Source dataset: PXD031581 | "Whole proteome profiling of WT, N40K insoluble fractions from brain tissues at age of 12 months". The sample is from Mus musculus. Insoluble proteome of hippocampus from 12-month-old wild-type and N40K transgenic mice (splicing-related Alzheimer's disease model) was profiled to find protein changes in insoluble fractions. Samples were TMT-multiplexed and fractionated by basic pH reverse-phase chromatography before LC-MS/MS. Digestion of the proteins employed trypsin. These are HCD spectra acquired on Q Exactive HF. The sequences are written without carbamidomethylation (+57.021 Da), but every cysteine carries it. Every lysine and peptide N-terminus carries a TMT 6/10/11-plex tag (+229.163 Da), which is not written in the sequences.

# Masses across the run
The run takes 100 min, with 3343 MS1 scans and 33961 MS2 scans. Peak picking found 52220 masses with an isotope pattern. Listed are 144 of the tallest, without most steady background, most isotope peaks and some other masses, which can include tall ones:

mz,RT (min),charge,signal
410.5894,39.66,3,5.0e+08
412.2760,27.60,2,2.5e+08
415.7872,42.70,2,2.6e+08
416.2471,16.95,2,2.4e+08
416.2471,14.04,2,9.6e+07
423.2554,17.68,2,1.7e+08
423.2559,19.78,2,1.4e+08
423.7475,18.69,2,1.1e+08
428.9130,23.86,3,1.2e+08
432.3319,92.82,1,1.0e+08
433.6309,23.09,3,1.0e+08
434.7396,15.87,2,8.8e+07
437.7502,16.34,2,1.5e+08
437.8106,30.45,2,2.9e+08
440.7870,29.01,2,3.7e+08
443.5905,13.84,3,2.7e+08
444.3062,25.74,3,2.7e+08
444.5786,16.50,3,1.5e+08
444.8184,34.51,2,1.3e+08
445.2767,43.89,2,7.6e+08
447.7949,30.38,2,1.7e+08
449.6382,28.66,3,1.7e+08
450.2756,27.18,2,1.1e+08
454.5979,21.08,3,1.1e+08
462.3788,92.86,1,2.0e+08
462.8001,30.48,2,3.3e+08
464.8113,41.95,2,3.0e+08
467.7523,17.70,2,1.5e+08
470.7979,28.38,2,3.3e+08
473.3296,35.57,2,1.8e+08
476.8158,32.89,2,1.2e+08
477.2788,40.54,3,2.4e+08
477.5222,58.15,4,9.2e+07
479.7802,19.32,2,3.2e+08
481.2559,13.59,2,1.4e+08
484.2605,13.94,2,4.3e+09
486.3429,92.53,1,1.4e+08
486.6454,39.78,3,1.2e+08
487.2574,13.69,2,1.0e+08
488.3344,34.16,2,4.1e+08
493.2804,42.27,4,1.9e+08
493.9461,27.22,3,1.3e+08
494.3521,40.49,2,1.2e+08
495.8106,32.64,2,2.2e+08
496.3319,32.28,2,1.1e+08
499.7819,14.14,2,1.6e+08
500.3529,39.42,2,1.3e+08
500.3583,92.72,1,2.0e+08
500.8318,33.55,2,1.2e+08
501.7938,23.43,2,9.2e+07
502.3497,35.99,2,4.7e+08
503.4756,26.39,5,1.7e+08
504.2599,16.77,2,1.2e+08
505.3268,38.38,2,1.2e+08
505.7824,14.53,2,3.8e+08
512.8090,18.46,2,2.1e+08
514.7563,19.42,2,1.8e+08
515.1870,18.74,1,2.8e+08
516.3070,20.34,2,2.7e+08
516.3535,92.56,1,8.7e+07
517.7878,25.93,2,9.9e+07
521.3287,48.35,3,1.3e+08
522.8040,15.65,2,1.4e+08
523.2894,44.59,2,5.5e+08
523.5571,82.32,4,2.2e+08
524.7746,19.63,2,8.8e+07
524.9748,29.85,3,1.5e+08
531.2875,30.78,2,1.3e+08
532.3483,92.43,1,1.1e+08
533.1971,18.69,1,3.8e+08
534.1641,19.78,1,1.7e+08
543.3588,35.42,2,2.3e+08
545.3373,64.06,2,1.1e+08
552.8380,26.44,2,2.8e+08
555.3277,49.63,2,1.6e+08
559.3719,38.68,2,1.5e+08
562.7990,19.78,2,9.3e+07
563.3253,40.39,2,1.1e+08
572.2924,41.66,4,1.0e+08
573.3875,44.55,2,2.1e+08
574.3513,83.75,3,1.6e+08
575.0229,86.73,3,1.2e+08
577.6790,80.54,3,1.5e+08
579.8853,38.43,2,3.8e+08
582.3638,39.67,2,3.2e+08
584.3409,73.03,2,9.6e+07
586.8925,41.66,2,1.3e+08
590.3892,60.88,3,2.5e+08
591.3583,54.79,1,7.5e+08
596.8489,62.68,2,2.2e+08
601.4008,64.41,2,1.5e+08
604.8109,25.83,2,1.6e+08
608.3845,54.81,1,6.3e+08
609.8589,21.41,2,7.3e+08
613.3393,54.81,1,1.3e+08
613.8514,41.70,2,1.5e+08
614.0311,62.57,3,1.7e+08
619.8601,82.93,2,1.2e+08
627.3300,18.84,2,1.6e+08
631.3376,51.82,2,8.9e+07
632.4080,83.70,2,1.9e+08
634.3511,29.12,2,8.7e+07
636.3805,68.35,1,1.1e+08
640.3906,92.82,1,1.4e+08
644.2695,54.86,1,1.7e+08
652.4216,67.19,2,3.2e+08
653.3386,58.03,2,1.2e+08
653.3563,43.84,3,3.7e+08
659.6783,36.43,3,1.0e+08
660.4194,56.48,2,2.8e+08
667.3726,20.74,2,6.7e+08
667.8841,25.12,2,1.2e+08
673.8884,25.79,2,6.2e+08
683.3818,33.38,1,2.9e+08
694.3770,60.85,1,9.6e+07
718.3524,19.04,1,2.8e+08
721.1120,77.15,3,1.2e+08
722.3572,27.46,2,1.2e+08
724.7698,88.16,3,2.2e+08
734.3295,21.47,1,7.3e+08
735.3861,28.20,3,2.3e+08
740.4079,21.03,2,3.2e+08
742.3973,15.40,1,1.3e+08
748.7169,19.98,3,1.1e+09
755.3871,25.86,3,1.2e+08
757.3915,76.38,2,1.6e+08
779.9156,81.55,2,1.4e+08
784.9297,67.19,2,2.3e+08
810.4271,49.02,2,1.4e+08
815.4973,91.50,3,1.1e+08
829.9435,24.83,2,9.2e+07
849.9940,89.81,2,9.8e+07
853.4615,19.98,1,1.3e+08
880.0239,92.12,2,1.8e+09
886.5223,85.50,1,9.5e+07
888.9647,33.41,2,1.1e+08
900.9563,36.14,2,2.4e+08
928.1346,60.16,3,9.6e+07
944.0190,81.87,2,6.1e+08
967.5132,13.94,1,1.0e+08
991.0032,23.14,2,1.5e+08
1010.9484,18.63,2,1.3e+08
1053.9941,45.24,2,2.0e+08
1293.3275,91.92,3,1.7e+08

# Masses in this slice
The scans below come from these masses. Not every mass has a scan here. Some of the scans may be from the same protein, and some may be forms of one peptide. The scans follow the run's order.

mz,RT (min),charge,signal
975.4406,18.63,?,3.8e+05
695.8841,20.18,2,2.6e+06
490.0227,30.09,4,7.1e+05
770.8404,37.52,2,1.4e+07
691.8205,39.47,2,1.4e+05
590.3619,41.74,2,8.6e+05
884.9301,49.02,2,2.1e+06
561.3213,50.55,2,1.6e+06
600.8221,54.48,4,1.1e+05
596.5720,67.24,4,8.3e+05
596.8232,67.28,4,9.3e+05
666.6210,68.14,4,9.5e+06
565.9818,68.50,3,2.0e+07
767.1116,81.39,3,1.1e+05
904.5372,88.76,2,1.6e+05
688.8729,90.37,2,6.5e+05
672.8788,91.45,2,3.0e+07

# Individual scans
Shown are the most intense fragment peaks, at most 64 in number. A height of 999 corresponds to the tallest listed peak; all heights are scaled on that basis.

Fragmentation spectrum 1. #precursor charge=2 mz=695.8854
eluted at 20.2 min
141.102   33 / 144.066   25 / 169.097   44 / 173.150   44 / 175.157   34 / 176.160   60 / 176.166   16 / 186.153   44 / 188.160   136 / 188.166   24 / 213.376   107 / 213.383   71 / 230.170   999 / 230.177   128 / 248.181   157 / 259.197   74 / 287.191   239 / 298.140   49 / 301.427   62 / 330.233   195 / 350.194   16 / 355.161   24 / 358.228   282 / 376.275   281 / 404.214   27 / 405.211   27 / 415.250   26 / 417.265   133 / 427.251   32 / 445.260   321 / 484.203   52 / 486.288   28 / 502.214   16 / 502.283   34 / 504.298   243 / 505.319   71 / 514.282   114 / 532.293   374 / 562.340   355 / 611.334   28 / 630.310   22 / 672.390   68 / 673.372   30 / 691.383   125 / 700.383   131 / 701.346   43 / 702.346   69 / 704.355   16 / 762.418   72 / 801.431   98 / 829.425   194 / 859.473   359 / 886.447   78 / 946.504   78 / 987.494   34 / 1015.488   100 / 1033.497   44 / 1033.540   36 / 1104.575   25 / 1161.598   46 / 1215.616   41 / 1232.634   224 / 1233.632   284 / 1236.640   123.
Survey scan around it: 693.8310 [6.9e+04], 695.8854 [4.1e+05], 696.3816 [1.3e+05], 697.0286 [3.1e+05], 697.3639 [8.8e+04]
Peptide call: GASSPAEGEK - 0.99
From: Potassium voltage-gated channel subfamily KQT member 3 (Kcnq3, Q8K3F6)
Peak annotations:
* 141.102 = PA-CO internal
* 169.097 = PA internal
* 230.170 = intact tag
* 259.197 = a(1)
* 287.191 = b(1)
* 298.140 = PAE internal
* 330.233 = a(2)
* 355.161 = PAEG internal
* 358.228 = b(2)
* 376.275 = y(1)
* 417.265 = a(3)
* 427.251 = b(3)-H2O
* 445.260 = b(3)
* 484.203 = PAEGE internal
* 504.298 = a(4)
* 505.319 = y(2)
* 514.282 = b(4)-H2O
* 532.293 = b(4)
* 562.340 = y(3)
* 611.334 = b(5)-H2O
* 672.390 = a(6)
* 673.372 = y(4)-H2O
* 691.383 = y(4)
* 700.383 = b(6)
* 762.418 = y(5)
* 801.431 = a(7)
* 829.425 = b(7)
* 859.473 = y(6)
* 886.447 = b(8)
* 946.504 = y(7)
* 987.494 = a(9)
* 1015.488 = b(9)
* 1033.540 = y(8)
* 1104.575 = y(9)

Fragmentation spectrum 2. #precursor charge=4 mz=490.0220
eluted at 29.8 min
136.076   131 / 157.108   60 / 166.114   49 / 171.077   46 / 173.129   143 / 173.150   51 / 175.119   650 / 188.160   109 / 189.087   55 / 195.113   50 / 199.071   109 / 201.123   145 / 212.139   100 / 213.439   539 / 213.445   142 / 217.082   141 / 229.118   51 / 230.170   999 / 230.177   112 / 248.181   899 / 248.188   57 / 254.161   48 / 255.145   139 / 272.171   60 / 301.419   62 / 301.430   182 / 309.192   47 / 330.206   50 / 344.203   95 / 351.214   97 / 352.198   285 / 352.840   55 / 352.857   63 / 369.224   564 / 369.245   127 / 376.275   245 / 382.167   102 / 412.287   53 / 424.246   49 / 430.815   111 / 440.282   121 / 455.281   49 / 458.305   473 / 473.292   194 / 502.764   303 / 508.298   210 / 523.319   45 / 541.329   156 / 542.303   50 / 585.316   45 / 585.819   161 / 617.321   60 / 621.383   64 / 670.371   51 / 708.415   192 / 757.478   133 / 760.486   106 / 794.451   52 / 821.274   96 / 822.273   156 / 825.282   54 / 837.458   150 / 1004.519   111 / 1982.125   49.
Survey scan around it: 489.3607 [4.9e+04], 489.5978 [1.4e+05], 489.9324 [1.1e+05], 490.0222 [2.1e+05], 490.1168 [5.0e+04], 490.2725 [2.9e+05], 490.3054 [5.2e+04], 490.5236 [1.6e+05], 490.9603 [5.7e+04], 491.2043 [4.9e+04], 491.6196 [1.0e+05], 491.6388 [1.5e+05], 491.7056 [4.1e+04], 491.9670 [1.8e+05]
Peptide call: RATETSEVESLRPPR - 0.90
From: Intermembrane lipid transfer protein VPS13A (Vps13a, Q5H8C4)
Peak annotations:
* 157.108 = y(1)-H2O
* 175.119 = y(1)
* 230.170 = intact tag
* 254.161 = y(2)-H2O
* 255.145 = y(2)-NH3
* 272.171 = y(2)
* 344.203 = b(4)++
* 351.214 = y(3)-H2O
* 352.198 = y(3)-NH3
* 369.224 = y(3)
* 440.282 = b(2)-NH3
* 502.764 = b(7)++
* 508.298 = y(4)-NH3
* 541.329 = b(3)-NH3
* 585.316 = y(10)++
* 621.383 = y(5)-NH3
* 670.371 = b(4)-NH3
* 708.415 = y(6)-NH3
* 837.458 = y(7)-NH3
* 1004.519 = b(7)

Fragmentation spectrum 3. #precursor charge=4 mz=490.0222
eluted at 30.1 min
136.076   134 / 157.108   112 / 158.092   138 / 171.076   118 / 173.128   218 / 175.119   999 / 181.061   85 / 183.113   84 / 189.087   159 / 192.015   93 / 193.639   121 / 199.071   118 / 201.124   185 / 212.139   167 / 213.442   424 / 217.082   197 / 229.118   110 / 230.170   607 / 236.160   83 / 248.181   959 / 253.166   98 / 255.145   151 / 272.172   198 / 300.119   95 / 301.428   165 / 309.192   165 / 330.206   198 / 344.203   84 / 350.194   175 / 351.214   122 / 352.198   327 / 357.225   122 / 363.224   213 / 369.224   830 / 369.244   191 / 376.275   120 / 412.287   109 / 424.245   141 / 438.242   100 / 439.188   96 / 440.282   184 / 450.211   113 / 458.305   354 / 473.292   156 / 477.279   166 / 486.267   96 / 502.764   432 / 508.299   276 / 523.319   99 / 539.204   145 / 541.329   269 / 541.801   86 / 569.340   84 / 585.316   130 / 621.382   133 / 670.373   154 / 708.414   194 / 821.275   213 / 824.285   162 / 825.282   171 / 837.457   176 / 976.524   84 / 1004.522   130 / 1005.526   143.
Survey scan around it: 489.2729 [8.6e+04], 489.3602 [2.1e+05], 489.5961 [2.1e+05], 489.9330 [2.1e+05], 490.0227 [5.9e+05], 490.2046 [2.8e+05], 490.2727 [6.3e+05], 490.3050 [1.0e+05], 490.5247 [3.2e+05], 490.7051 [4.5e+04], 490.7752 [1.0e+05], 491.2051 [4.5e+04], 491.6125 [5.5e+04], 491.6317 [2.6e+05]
Same precursor as scan 2 and at about the same time. Shared peaks include that scan's b(4)++, b(7), b(7)++, y(1), y(2), y(3) and y(10)++.
Peptide call: RATETSEVESLRPPR - 0.99
From: Intermembrane lipid transfer protein VPS13A (Vps13a, Q5H8C4)
Peak annotations:
* 157.108 = y(1)-H2O
* 158.092 = y(1)-NH3
* 171.076 = TS-H2O internal
* 173.128 = SL-CO internal
* 175.119 = y(1)
* 183.113 = SL-H2O internal
* 189.087 = TS internal
* 193.639 = b(1)++
* 199.071 = SE-H2O internal
* 201.124 = SL internal
* 217.082 = SE internal
* 229.118 = EV internal
* 230.170 = intact tag
* 255.145 = y(2)-NH3
* 272.172 = y(2)
* 344.203 = b(4)++
* 351.214 = y(3)-H2O
* 352.198 = y(3)-NH3
* 357.225 = SLR internal
* 363.224 = y(6)++
* 369.224 = y(3)
* 438.242 = b(6)++
* 440.282 = b(2)-NH3
* 477.279 = y(8)++
* 486.267 = ESLR internal
* 502.764 = b(7)++
* 508.299 = y(4)-NH3
* 541.329 = b(3)-NH3
* 541.801 = y(9)++
* 585.316 = y(10)++
* 621.382 = y(5)-NH3
* 670.373 = b(4)-NH3
* 708.414 = y(6)-NH3
* 837.457 = y(7)-NH3
* 976.524 = a(7)
* 1004.522 = b(7)
* 1005.526 = b(7) M+1

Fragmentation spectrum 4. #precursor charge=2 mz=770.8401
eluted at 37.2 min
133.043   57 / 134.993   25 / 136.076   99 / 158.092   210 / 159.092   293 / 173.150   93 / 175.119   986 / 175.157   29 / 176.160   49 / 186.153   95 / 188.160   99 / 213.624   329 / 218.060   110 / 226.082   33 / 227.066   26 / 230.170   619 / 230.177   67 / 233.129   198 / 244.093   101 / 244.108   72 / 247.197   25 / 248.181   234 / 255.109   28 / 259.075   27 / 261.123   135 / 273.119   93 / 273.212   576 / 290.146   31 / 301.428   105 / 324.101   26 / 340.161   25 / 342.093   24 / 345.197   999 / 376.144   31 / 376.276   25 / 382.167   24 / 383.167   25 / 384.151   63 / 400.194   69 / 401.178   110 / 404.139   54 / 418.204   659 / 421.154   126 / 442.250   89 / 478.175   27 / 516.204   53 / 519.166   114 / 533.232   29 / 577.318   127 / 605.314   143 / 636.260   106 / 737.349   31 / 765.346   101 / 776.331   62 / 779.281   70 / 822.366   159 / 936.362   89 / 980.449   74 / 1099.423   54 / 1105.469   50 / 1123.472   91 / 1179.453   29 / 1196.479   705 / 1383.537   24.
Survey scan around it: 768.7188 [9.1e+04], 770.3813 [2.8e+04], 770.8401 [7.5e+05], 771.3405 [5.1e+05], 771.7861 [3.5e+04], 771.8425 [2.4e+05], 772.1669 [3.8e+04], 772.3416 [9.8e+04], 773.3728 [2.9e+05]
Peptide call: DPYCGWDQDR - 0.99
From: Semaphorin-7A (Sema7a, Q9QUR8)
Peak annotations:
* 133.043 = imm. C(cam)
* 136.076 = imm. Y
* 158.092 = y(1)-NH3
* 159.092 = imm. W
* 175.119 = y(1)
* 218.060 = CG internal
* 230.170 = intact tag
* 233.129 = PY-CO internal
* 244.093 = DQ internal
* 244.108 = GW internal
* 261.123 = PY internal
* 273.119 = y(2)-NH3
* 290.146 = y(2)
* 324.101 = YC internal
* 345.197 = b(1)
* 400.194 = y(3)-H2O
* 401.178 = y(3)-NH3
* 404.139 = CGW internal
* 418.204 = y(3)
* 421.154 = PYC internal
* 442.250 = b(2)
* 478.175 = PYCG internal
* 516.204 = y(4)-NH3
* 519.166 = CGWD internal
* 533.232 = y(4)
* 577.318 = a(3)
* 605.314 = b(3)
* 737.349 = a(4)
* 765.346 = b(4)
* 776.331 = y(6)
* 779.281 = PYCGWD internal
* 822.366 = b(5)
* 936.362 = y(7)
* 1099.423 = y(8)
* 1105.469 = b(7)-H2O
* 1123.472 = b(7)
* 1179.453 = y(9)-NH3
* 1196.479 = y(9)

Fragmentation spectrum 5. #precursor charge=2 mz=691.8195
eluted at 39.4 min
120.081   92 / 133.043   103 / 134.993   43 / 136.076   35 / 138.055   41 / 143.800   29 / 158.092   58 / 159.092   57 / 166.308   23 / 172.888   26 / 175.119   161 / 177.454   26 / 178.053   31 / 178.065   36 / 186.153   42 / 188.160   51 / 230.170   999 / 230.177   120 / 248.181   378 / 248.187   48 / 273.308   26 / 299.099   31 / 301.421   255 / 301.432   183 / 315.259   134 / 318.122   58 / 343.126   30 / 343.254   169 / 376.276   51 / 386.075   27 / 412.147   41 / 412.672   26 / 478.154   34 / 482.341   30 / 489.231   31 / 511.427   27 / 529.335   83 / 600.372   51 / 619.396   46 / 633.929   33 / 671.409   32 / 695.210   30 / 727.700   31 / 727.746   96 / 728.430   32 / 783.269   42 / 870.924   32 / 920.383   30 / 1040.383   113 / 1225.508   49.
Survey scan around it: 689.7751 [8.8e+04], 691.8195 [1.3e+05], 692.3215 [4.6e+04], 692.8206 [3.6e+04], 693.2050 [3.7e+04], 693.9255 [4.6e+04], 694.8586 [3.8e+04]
Peptide call: IWAAGCCCR - 0.99
From: Potassium voltage-gated channel subfamily KQT member 3 (Kcnq3, Q8K3F6) (or a close relative)
Peak annotations:
* 133.043 = imm. C(cam)
* 158.092 = y(1)-NH3
* 159.092 = imm. W
* 175.119 = y(1)
* 230.170 = intact tag
* 315.259 = a(1)
* 318.122 = y(2)-NH3
* 343.254 = b(1)
* 478.154 = y(3)-NH3
* 529.335 = b(2)
* 600.372 = b(3)
* 671.409 = b(4)
* 695.210 = y(5)-NH3
* 728.430 = b(5)
* 783.269 = y(6)
* 1040.383 = y(8)

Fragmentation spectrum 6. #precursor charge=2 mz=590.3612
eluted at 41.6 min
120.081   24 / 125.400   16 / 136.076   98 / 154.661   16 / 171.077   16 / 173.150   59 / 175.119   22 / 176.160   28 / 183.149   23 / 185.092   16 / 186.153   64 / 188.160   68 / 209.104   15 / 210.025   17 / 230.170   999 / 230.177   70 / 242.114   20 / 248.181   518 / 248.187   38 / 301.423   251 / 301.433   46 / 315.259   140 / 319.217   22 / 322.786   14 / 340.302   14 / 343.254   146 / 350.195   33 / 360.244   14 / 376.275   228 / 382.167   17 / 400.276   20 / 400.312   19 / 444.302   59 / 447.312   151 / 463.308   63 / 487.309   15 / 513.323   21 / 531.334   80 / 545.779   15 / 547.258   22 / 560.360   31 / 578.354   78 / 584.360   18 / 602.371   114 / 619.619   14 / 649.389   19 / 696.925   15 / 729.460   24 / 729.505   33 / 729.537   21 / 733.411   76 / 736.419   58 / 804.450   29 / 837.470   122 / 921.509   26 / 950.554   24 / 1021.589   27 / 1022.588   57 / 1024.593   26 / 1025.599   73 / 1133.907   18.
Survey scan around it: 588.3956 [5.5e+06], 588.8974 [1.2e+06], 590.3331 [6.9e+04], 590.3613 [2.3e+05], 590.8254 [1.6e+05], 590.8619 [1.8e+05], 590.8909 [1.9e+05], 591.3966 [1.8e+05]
Peptide call: ITSAMAK - 0.99
From: Intermembrane lipid transfer protein VPS13A (Vps13a, Q5H8C4)
Peak annotations:
* 230.170 = intact tag
* 315.259 = a(1)
* 343.254 = b(1)
* 376.275 = y(1)
* 444.302 = b(2)
* 447.312 = y(2)
* 513.323 = b(3)-H2O
* 531.334 = b(3)
* 578.354 = y(3)
* 584.360 = b(4)-H2O
* 602.371 = b(4)
* 649.389 = y(4)
* 733.411 = b(5)
* 736.419 = y(5)
* 804.450 = b(6)
* 837.470 = y(6)

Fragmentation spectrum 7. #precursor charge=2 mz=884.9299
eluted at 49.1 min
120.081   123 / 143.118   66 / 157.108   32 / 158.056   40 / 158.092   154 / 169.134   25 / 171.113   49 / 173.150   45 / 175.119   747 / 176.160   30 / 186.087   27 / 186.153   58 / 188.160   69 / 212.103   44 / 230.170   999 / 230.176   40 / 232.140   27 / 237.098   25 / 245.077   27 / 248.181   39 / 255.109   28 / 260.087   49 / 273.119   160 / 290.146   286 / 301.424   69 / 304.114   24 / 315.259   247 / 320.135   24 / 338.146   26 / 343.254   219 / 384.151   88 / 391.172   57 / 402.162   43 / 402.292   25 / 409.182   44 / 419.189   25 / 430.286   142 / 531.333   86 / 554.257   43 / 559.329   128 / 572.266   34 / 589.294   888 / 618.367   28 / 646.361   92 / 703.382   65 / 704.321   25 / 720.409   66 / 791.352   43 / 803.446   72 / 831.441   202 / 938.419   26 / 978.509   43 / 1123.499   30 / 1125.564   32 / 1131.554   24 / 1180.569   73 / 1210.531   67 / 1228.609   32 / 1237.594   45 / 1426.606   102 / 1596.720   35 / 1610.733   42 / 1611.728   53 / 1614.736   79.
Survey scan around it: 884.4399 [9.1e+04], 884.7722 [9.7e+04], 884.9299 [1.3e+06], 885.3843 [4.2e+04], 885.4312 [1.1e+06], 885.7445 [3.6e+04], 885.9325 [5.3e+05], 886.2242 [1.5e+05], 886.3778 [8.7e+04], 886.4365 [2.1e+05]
Peptide call: ISESGQFSDGLEDR - 0.99
From: Transmembrane protein 163 (Tmem163, Q8C996)
Peak annotations:
* 120.081 = imm. F
* 143.118 = GL-CO internal
* 157.108 = y(1)-H2O
* 158.092 = y(1)-NH3
* 171.113 = GL internal
* 175.119 = y(1)
* 186.087 = GQ internal
* 230.170 = intact tag
* 245.077 = ED internal
* 260.087 = SDG internal
* 273.119 = y(2)-NH3
* 290.146 = y(2)
* 304.114 = SES internal
* 315.259 = a(1)
* 343.254 = b(1)
* 402.162 = y(3)-NH3
* 402.292 = a(2)
* 419.189 = y(3)
* 430.286 = b(2)
* 531.333 = a(3)
* 559.329 = b(3)
* 572.266 = y(5)-NH3
* 589.294 = y(5)
* 618.367 = a(4)
* 646.361 = b(4)
* 703.382 = b(5)
* 704.321 = y(6)
* 791.352 = y(7)
* 803.446 = a(6)
* 831.441 = b(6)
* 938.419 = y(8)
* 978.509 = b(7)
* 1123.499 = y(10)
* 1180.569 = b(9)
* 1210.531 = y(11)
* 1237.594 = b(10)
* 1426.606 = y(13)

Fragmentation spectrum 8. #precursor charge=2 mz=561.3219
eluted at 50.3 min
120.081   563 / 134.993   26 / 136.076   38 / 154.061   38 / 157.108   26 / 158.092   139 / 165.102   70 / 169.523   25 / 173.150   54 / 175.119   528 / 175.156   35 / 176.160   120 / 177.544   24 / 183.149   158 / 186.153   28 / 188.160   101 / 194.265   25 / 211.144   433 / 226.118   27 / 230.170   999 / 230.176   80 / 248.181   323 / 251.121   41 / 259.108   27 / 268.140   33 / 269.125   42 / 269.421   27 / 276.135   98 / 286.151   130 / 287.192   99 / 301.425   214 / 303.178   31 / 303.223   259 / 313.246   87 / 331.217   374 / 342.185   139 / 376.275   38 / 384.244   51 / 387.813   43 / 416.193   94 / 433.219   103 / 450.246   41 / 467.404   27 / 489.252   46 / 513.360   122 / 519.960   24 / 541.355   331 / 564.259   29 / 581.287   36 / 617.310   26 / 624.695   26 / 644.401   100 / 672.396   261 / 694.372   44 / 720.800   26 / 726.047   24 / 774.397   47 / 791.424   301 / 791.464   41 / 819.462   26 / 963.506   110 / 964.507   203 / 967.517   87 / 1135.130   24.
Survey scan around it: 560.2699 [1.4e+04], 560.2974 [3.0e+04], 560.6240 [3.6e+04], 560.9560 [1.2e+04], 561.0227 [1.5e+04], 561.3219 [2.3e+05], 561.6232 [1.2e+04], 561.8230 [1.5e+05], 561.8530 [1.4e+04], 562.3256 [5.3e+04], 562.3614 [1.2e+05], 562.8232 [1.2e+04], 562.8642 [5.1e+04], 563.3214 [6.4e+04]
Peptide call: TPLMFQR - 0.99
From: Voltage-dependent P/Q-type calcium channel subunit alpha-1A (Cacna1a, P97445)
Peak annotations:
* 120.081 = imm. F
* 157.108 = y(1)-H2O
* 158.092 = y(1)-NH3
* 175.119 = y(1)
* 183.149 = PL-CO internal
* 211.144 = PL internal
* 230.170 = intact tag
* 276.135 = FQ internal
* 286.151 = y(2)-NH3
* 303.178 = y(2)
* 303.223 = a(1)
* 331.217 = b(1)
* 342.185 = PLM internal
* 433.219 = y(3)-NH3
* 450.246 = y(3)
* 489.252 = PLMF internal
* 513.360 = a(3)
* 541.355 = b(3)
* 564.259 = y(4)-NH3
* 581.287 = y(4)
* 617.310 = PLMFQ internal
* 644.401 = a(4)
* 672.396 = b(4)
* 694.372 = y(5)
* 774.397 = y(6)-NH3
* 791.424 = y(6)
* 791.464 = a(5)
* 819.462 = b(5)

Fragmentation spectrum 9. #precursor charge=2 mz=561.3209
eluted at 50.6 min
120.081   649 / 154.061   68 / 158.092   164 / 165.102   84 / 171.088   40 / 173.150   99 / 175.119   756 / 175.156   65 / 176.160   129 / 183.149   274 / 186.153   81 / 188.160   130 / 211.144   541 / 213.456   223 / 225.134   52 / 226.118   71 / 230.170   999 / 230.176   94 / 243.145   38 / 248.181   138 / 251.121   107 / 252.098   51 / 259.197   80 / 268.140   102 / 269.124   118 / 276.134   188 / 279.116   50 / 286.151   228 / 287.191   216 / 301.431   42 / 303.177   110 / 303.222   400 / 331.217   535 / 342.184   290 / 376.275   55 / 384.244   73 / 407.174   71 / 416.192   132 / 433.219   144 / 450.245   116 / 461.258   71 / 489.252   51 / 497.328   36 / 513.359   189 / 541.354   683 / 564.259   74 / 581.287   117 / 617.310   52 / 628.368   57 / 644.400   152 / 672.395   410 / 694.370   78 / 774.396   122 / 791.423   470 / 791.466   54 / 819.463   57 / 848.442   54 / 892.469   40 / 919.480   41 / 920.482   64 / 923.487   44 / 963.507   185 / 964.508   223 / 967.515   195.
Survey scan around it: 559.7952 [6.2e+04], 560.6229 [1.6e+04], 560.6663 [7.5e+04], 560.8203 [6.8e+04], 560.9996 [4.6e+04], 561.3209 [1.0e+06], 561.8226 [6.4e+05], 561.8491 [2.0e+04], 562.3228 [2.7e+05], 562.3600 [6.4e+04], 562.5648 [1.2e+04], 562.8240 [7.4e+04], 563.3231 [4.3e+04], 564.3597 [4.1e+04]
Same precursor as scan 8 and at about the same time. The peaks in common include that scan's b(4), b(5), y(1), y(2), y(3), y(4), y(5) and y(6).
Peptide call: TPLMFQR - 0.99
From: Voltage-dependent P/Q-type calcium channel subunit alpha-1A (Cacna1a, P97445)
Peak annotations:
* 120.081 = imm. F
* 158.092 = y(1)-NH3
* 175.119 = y(1)
* 183.149 = PL-CO internal
* 211.144 = PL internal
* 230.170 = intact tag
* 251.121 = MF-CO internal
* 276.134 = FQ internal
* 279.116 = MF internal
* 286.151 = y(2)-NH3
* 303.177 = y(2)
* 303.222 = a(1)
* 331.217 = b(1)
* 342.184 = PLM internal
* 407.174 = MFQ internal
* 433.219 = y(3)-NH3
* 450.245 = y(3)
* 489.252 = PLMF internal
* 513.359 = a(3)
* 541.354 = b(3)
* 564.259 = y(4)-NH3
* 581.287 = y(4)
* 617.310 = PLMFQ internal
* 644.400 = a(4)
* 672.395 = b(4)
* 694.370 = y(5)
* 774.396 = y(6)-NH3
* 791.423 = y(6)
* 791.466 = a(5)
* 819.463 = b(5)

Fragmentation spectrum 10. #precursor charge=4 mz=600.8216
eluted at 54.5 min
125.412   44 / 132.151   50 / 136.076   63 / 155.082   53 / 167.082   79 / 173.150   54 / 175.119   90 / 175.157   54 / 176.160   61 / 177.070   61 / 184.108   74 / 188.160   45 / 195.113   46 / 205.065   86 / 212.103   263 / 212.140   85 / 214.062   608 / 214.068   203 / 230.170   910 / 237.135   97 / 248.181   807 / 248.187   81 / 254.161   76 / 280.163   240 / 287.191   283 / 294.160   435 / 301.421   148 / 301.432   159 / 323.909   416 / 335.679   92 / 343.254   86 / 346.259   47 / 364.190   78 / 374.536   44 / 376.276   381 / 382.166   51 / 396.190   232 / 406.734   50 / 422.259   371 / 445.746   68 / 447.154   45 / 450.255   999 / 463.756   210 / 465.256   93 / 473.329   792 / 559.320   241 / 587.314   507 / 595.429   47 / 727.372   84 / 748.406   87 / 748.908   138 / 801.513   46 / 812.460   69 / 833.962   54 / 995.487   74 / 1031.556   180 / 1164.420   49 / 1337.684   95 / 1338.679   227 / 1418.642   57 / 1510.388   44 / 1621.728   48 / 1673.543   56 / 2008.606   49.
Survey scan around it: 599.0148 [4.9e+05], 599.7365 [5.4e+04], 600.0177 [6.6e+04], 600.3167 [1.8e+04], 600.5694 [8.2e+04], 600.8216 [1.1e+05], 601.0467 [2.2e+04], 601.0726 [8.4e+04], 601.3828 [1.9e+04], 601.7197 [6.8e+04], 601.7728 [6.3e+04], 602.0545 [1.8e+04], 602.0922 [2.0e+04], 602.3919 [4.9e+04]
Peptide call: GYHM[Oxidation]GLPNPRPGMCLPK picked at isotope +1 - 0.98
From: Semaphorin-7A (Sema7a, Q9QUR8)
Peak annotations:
* 136.076 = imm. Y
* 230.170 = intact tag
* 287.191 = b(1)
* 294.160 = b(3)++
* 376.276 = y(1)
* 396.190 = b(5)++
* 422.259 = a(2)
* 450.255 = b(2)
* 465.256 = PNPR internal
* 473.329 = y(2)
* 559.320 = a(3)
* 587.314 = b(3)
* 727.372 = b(5)-CH4SO
* 748.406 = y(11)++
* 748.908 = y(11)++ M+1
* 1031.556 = y(7)

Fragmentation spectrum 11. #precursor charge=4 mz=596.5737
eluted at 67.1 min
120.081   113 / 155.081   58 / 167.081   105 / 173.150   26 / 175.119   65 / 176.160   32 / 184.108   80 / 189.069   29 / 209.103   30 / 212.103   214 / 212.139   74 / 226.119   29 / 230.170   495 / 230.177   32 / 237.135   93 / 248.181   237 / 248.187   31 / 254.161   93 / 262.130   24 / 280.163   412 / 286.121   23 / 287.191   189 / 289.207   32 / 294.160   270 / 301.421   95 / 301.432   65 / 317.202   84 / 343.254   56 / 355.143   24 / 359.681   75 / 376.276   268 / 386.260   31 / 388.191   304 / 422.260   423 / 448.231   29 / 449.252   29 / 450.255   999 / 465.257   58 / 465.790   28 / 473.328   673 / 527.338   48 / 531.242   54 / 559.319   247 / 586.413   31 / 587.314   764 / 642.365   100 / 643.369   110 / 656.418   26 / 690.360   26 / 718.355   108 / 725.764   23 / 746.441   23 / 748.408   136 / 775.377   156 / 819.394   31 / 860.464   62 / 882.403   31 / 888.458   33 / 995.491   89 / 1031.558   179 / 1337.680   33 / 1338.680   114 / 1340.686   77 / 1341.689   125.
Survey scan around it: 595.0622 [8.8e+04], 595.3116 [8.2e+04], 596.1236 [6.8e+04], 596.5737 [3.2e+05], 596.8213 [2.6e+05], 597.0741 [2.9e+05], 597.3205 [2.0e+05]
Peptide call: GYHMGLPNPRPGMCLPK - 0.99
From: Semaphorin-7A (Sema7a, Q9QUR8)
Peak annotations:
* 155.081 = PG internal
* 184.108 = PN-CO internal
* 189.069 = MG internal
* 212.103 = PN internal
* 230.170 = intact tag
* 254.161 = PR internal
* 286.121 = PGM internal
* 287.191 = b(1)
* 294.160 = b(3)++
* 359.681 = b(4)++
* 376.276 = y(1)
* 388.191 = b(5)++
* 422.260 = a(2)
* 450.255 = b(2)
* 465.257 = PNPR internal
* 473.328 = y(2)
* 559.319 = a(3)
* 586.413 = y(3)
* 587.314 = b(3)
* 690.360 = a(4)
* 718.355 = b(4)
* 746.441 = y(4)
* 748.408 = y(11)++
* 775.377 = b(5)
* 860.464 = y(5)-NH3
* 888.458 = b(6)
* 995.491 = b(16)-H2O++
* 1031.558 = y(7)

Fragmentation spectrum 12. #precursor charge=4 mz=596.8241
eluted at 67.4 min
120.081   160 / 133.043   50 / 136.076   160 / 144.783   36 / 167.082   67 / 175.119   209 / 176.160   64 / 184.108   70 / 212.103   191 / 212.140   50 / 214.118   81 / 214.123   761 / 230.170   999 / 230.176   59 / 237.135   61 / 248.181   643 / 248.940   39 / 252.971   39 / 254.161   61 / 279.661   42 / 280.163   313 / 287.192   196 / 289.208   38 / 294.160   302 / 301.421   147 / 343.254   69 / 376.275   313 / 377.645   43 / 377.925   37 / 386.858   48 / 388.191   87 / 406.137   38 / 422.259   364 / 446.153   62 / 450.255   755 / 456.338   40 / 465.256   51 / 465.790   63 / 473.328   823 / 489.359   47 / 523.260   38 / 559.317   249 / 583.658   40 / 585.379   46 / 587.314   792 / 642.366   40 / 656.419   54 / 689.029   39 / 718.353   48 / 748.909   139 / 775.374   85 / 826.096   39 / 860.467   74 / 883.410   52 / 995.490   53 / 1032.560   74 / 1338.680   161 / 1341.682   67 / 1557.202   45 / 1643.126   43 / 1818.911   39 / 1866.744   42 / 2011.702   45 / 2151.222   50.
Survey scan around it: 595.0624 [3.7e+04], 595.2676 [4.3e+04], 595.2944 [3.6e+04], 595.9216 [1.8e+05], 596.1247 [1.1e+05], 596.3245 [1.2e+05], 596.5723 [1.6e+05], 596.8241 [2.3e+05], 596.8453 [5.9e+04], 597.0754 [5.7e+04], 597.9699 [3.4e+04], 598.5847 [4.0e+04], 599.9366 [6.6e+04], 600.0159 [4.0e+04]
Peptide call: GYHMGLPNPRPGMCLPK picked at isotope +1 - 0.85
From: Semaphorin-7A (Sema7a, Q9QUR8)
Peak annotations:
* 133.043 = imm. C(cam)
* 136.076 = imm. Y
* 184.108 = PN-CO internal
* 212.103 = PN internal
* 230.170 = intact tag
* 254.161 = PR internal
* 287.192 = b(1)
* 294.160 = b(3)++
* 376.275 = y(1)
* 388.191 = b(5)++
* 422.259 = a(2)
* 446.153 = PGMC internal
* 450.255 = b(2)
* 465.256 = PNPR internal
* 473.328 = y(2)
* 559.317 = a(3)
* 587.314 = b(3)
* 718.353 = b(4)
* 775.374 = b(5)
* 995.490 = b(16)-H2O++

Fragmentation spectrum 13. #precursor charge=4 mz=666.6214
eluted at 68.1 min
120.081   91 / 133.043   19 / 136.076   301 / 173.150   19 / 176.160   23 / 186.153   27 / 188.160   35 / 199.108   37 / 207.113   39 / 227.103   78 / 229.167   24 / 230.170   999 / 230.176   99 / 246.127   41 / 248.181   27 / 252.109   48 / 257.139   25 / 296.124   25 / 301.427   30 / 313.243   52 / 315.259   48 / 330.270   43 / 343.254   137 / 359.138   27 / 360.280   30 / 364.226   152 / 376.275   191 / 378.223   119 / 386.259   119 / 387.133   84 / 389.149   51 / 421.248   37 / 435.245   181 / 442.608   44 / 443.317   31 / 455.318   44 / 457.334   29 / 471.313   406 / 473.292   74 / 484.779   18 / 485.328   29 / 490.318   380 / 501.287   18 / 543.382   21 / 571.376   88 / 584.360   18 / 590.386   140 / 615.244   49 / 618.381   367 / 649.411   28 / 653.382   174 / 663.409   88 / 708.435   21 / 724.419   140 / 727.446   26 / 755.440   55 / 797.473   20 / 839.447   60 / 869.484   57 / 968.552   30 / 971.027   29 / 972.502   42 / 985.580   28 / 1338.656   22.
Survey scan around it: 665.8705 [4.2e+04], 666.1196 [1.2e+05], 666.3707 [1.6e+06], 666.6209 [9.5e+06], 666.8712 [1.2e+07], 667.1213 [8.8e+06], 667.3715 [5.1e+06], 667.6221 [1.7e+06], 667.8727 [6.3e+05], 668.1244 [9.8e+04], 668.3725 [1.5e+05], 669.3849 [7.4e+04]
Peptide call: LQFHNVKPECLDAYNK - 0.99
From: Protein NipSnap homolog 2 (Nipsnap2, O55126)
Peak annotations:
* 120.081 = imm. F
* 133.043 = imm. C(cam)
* 136.076 = imm. Y
* 199.108 = PE-CO internal
* 227.103 = PE internal
* 230.170 = intact tag
* 252.109 = HN internal
* 315.259 = a(1)
* 343.254 = b(1)
* 376.275 = y(1)
* 378.223 = b(4)++
* 387.133 = PEC internal
* 389.149 = CLD internal
* 435.245 = b(5)++
* 442.608 = b(7)+++
* 443.317 = a(2)
* 455.318 = KP internal
* 457.334 = VK internal
* 471.313 = b(2)
* 473.292 = y(2)-NH3
* 484.779 = b(6)++
* 490.318 = y(2)
* 571.376 = NVK internal
* 584.360 = KPE internal
* 590.386 = a(3)
* 615.244 = PECLD internal
* 618.381 = b(3)
* 653.382 = y(3)
* 663.409 = b(7)++
* 708.435 = HNVK internal
* 724.419 = y(4)
* 727.446 = a(4)
* 755.440 = b(4)
* 839.447 = y(5)
* 869.484 = b(5)
* 968.552 = b(6)
* 1338.656 = y(9)

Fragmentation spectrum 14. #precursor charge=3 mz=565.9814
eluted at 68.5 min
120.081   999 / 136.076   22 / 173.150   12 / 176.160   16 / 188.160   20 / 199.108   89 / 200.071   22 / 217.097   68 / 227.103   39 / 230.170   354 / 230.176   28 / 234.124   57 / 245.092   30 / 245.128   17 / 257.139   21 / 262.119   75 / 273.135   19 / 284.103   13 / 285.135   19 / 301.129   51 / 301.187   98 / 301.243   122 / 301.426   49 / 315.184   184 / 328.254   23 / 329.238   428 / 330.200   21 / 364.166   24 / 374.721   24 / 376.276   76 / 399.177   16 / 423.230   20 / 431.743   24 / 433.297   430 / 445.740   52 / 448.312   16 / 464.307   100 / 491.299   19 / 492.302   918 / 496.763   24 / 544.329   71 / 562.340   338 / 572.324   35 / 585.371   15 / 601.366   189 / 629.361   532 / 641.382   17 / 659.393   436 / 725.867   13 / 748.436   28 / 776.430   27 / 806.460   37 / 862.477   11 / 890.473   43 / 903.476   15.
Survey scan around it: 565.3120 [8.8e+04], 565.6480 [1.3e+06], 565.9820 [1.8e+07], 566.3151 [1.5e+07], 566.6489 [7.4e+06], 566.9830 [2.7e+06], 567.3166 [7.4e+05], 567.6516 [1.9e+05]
Peptide call: VYHFNFPEGK - 0.99
From: Semaphorin-7A (Sema7a, Q9QUR8)
Peak annotations:
* 120.081 = imm. F
* 136.076 = imm. Y
* 199.108 = PE-CO internal
* 227.103 = PE internal
* 230.170 = intact tag
* 234.124 = FN-CO internal
* 245.128 = FP internal
* 257.139 = HF-CO internal
* 262.119 = FN internal
* 273.135 = YH-CO internal
* 285.135 = HF internal
* 301.129 = YH internal
* 301.243 = a(1)
* 315.184 = b(3)++
* 329.238 = b(1)
* 330.200 = y(4)++
* 376.276 = y(1)
* 399.177 = HFN internal
* 433.297 = y(2)
* 445.740 = b(5)++
* 464.307 = a(2)
* 492.302 = b(2)
* 544.329 = y(3)-H2O
* 562.340 = y(3)
* 601.366 = a(3)
* 629.361 = b(3)
* 641.382 = y(4)-H2O
* 659.393 = y(4)
* 748.436 = a(4)
* 776.430 = b(4)
* 806.460 = y(5)
* 862.477 = a(5)
* 890.473 = b(5)
* 903.476 = y(6)-NH3

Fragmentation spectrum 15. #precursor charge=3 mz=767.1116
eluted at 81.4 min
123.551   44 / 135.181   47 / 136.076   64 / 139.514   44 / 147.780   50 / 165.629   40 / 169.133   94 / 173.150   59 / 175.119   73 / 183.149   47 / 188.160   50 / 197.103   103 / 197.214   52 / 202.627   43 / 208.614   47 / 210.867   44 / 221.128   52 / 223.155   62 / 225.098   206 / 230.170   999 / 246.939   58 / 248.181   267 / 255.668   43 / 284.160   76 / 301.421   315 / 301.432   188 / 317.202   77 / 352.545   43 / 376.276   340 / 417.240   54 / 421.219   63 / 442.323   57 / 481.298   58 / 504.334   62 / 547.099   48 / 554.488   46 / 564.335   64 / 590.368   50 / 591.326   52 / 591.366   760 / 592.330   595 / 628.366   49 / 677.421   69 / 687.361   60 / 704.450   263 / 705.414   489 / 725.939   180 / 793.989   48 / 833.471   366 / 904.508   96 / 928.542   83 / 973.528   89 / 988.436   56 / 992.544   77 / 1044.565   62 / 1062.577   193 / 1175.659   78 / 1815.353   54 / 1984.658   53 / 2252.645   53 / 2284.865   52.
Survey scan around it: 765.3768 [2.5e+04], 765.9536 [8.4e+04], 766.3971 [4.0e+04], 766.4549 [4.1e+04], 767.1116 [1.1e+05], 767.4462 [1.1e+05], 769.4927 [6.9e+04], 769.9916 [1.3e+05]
Peptide call: SFQIQASALPVSHISQK - 0.99
From: Intermembrane lipid transfer protein VPS13A (Vps13a, Q5H8C4)
Peak annotations:
* 197.103 = SH-CO internal
* 225.098 = SH internal
* 230.170 = intact tag
* 284.160 = PVS internal
* 317.202 = b(1)
* 376.276 = y(1)
* 421.219 = PVSH internal
* 504.334 = y(2)
* 564.335 = a(3)
* 591.366 = y(3)
* 592.330 = b(3)
* 677.421 = a(4)
* 704.450 = y(4)
* 705.414 = b(4)
* 833.471 = b(5)
* 904.508 = b(6)
* 928.542 = y(6)
* 973.528 = b(7)-H2O
* 1044.565 = b(8)-H2O
* 1062.577 = b(8)
* 1175.659 = b(9)

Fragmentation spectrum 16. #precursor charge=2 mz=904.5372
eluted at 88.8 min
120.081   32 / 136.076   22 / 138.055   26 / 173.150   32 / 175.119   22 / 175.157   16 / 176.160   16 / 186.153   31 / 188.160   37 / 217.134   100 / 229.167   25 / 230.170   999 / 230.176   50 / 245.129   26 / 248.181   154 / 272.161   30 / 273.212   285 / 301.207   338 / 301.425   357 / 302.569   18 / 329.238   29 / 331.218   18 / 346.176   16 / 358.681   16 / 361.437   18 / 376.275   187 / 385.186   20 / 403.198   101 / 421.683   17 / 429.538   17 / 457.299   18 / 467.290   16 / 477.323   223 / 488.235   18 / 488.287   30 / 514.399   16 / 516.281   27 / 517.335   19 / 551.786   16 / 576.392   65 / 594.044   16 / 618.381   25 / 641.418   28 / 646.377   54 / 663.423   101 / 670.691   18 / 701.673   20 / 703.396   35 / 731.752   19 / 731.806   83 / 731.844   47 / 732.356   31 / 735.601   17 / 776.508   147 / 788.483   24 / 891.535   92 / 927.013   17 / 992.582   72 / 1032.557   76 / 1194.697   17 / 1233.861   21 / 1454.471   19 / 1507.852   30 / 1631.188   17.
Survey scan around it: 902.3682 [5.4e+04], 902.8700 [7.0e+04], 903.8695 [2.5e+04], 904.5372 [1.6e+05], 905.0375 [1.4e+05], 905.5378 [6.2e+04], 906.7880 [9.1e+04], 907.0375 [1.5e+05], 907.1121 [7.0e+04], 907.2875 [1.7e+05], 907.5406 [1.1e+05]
Peptide call: APFTGITDLSVTK - 0.99
From: Connector enhancer of kinase suppressor of ras 3 (Cnksr3, Q8BMA3)
Peak annotations:
* 120.081 = imm. F
* 230.170 = intact tag
* 272.161 = TGI internal
* 273.212 = a(1)
* 301.207 = b(1)
* 346.176 = PFT internal
* 376.275 = y(1)
* 403.198 = PFTG internal
* 477.323 = y(2)
* 516.281 = PFTGI internal
* 517.335 = a(3)
* 576.392 = y(3)
* 618.381 = a(4)
* 646.377 = b(4)
* 663.423 = y(4)
* 703.396 = b(5)
* 776.508 = y(5)
* 891.535 = y(6)
* 992.582 = y(7)
* 1032.557 = b(8)
* 1507.852 = y(12)

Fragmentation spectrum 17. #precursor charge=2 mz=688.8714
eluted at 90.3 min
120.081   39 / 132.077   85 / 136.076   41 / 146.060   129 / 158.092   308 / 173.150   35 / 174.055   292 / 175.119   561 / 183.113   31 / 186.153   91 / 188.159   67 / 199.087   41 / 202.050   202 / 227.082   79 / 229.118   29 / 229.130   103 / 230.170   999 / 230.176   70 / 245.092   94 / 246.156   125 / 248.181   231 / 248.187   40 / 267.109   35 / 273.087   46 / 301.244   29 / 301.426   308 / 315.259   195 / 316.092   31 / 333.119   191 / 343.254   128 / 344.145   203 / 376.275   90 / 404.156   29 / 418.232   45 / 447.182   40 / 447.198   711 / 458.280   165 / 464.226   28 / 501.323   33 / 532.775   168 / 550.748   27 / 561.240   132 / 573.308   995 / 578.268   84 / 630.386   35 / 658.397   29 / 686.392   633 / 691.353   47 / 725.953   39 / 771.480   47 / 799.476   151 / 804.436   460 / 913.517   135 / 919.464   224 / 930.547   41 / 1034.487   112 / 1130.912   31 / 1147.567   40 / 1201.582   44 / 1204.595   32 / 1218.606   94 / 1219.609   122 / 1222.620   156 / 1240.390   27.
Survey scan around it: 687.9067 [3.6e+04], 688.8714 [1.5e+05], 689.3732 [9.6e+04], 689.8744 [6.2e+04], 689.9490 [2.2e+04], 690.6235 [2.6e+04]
Peptide call: LDDLINW[Dioxidation]AR - 0.90
From: NADH dehydrogenase [ubiquinone] iron-sulfur protein 7, mitochondrial (Ndufs7, Q9DC70)
Peak annotations:
* 158.092 = y(1)-NH3
* 175.119 = y(1)
* 229.118 = DL internal
* 229.130 = y(2)-NH3
* 230.170 = intact tag
* 246.156 = y(2)
* 315.259 = a(1)
* 333.119 = NW[Dioxidation] internal
* 343.254 = b(1)
* 344.145 = DDL internal
* 404.156 = NW[Dioxidation]A internal
* 447.198 = y(3)-NH3
* 458.280 = b(2)
* 464.226 = y(3)
* 561.240 = y(4)-NH3
* 573.308 = b(3)
* 578.268 = y(4)
* 658.397 = a(4)
* 686.392 = b(4)
* 691.353 = y(5)
* 771.480 = a(5)
* 799.476 = b(5)
* 804.436 = y(6)
* 913.517 = b(6)
* 919.464 = y(7)
* 1034.487 = y(8)

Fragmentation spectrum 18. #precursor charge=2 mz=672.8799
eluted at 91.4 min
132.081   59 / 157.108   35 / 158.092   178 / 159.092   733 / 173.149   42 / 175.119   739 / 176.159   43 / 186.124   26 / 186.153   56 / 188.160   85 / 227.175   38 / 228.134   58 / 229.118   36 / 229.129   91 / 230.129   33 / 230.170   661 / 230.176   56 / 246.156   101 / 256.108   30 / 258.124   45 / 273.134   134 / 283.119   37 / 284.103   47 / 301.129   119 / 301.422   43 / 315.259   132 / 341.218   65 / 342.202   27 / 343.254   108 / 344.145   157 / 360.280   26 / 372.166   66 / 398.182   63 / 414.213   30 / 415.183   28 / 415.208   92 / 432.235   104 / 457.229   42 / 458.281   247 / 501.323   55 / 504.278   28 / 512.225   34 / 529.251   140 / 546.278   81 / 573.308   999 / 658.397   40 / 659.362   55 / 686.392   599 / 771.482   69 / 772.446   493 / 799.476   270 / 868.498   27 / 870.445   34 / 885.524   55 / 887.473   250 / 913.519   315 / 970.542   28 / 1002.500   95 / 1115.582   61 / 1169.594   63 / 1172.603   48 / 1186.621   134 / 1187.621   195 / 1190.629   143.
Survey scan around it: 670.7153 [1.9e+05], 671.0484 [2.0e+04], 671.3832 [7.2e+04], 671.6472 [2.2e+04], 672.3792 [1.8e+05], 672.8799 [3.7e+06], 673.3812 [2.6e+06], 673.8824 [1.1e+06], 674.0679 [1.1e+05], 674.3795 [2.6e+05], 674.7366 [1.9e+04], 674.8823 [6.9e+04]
Relative to scan 17, the neutral mass is about 31.98 Da lighter. Shared peaks include scan 17's b(1), b(2), b(3), b(4), b(5), b(6), y(1) and y(2). Shifted by that mass: that scan's y(3) to 432.235, y(4) to 546.278, y(5) to 659.362, y(6) to 772.446, y(7) to 887.473.
Peptide call: LDDLINWAR - 0.99
From: NADH dehydrogenase [ubiquinone] iron-sulfur protein 7, mitochondrial (Ndufs7, Q9DC70)
Peak annotations:
* 157.108 = y(1)-H2O
* 158.092 = y(1)-NH3
* 159.092 = imm. W
* 175.119 = y(1)
* 227.175 = LI internal
* 228.134 = IN internal
* 229.118 = DL internal
* 229.129 = y(2)-NH3
* 230.129 = WA-CO internal
* 230.170 = intact tag
* 246.156 = y(2)
* 258.124 = WA internal
* 273.134 = NW-CO internal
* 301.129 = NW internal
* 315.259 = a(1)
* 341.218 = LIN internal
* 342.202 = DLI internal
* 343.254 = b(1)
* 344.145 = DDL internal
* 372.166 = NWA internal
* 414.213 = INW internal
* 415.208 = y(3)-NH3
* 432.235 = y(3)
* 457.229 = DDLI internal
* 458.281 = b(2)
* 529.251 = y(4)-NH3
* 546.278 = y(4)
* 573.308 = b(3)
* 658.397 = a(4)
* 659.362 = y(5)
* 686.392 = b(4)
* 771.482 = a(5)
* 772.446 = y(6)
* 799.476 = b(5)
* 870.445 = y(7)-NH3
* 885.524 = a(6)
* 887.473 = y(7)
* 913.519 = b(6)
* 1002.500 = y(8)

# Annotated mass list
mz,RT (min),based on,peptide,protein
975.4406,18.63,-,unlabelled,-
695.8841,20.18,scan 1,GASSPAEGEK,Kcnq3
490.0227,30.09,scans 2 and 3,RATETSEVESLRPPR,Vps13a
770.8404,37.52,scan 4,DPYCGWDQDR,Sema7a
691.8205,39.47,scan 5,IWAAGCCCR,Kcnq3 (or a close relative)
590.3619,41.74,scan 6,ITSAMAK,Vps13a
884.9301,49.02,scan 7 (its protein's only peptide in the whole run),ISESGQFSDGLEDR,Tmem163 (rests on one peptide)
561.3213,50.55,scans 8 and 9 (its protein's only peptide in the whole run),TPLMFQR,Cacna1a (rests on one peptide)
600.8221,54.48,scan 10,GYHM[Oxidation]GLPNPRPGMCLPK picked at isotope +1,Sema7a
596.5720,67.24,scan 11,GYHMGLPNPRPGMCLPK,Sema7a
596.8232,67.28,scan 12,GYHMGLPNPRPGMCLPK picked at isotope +1,Sema7a
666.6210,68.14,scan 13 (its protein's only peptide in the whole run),LQFHNVKPECLDAYNK,Nipsnap2 (rests on one peptide)
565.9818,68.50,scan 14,VYHFNFPEGK,Sema7a
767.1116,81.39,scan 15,SFQIQASALPVSHISQK,Vps13a
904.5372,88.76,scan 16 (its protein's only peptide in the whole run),APFTGITDLSVTK,Cnksr3 (rests on one peptide)
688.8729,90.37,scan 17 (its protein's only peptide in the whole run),LDDLINW[Dioxidation]AR,Ndufs7 (rests on one peptide)
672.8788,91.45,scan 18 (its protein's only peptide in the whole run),LDDLINWAR,Ndufs7 (rests on one peptide)

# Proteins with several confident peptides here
- Scans 1 and 5: 2 peptides of Potassium voltage-gated channel subfamily KQT member 3 (Kcnq3, Q8K3F6). These scans cover residues 176-184 and 663-672 of its 873 residues. 1 of the peptides could also come from a close relative.
- Scans 2, 3, 6 and 15: 3 peptides of Intermembrane lipid transfer protein VPS13A (Vps13a, Q5H8C4). These scans cover residues 805-821, 2916-2922 and 3018-3032 of its 3166 residues.
- Scans 4, 10, 11, 12 and 14: 3 peptides of Semaphorin-7A (Sema7a, Q9QUR8). These scans cover residues 92-101, 351-367 and 506-515 of its 664 residues.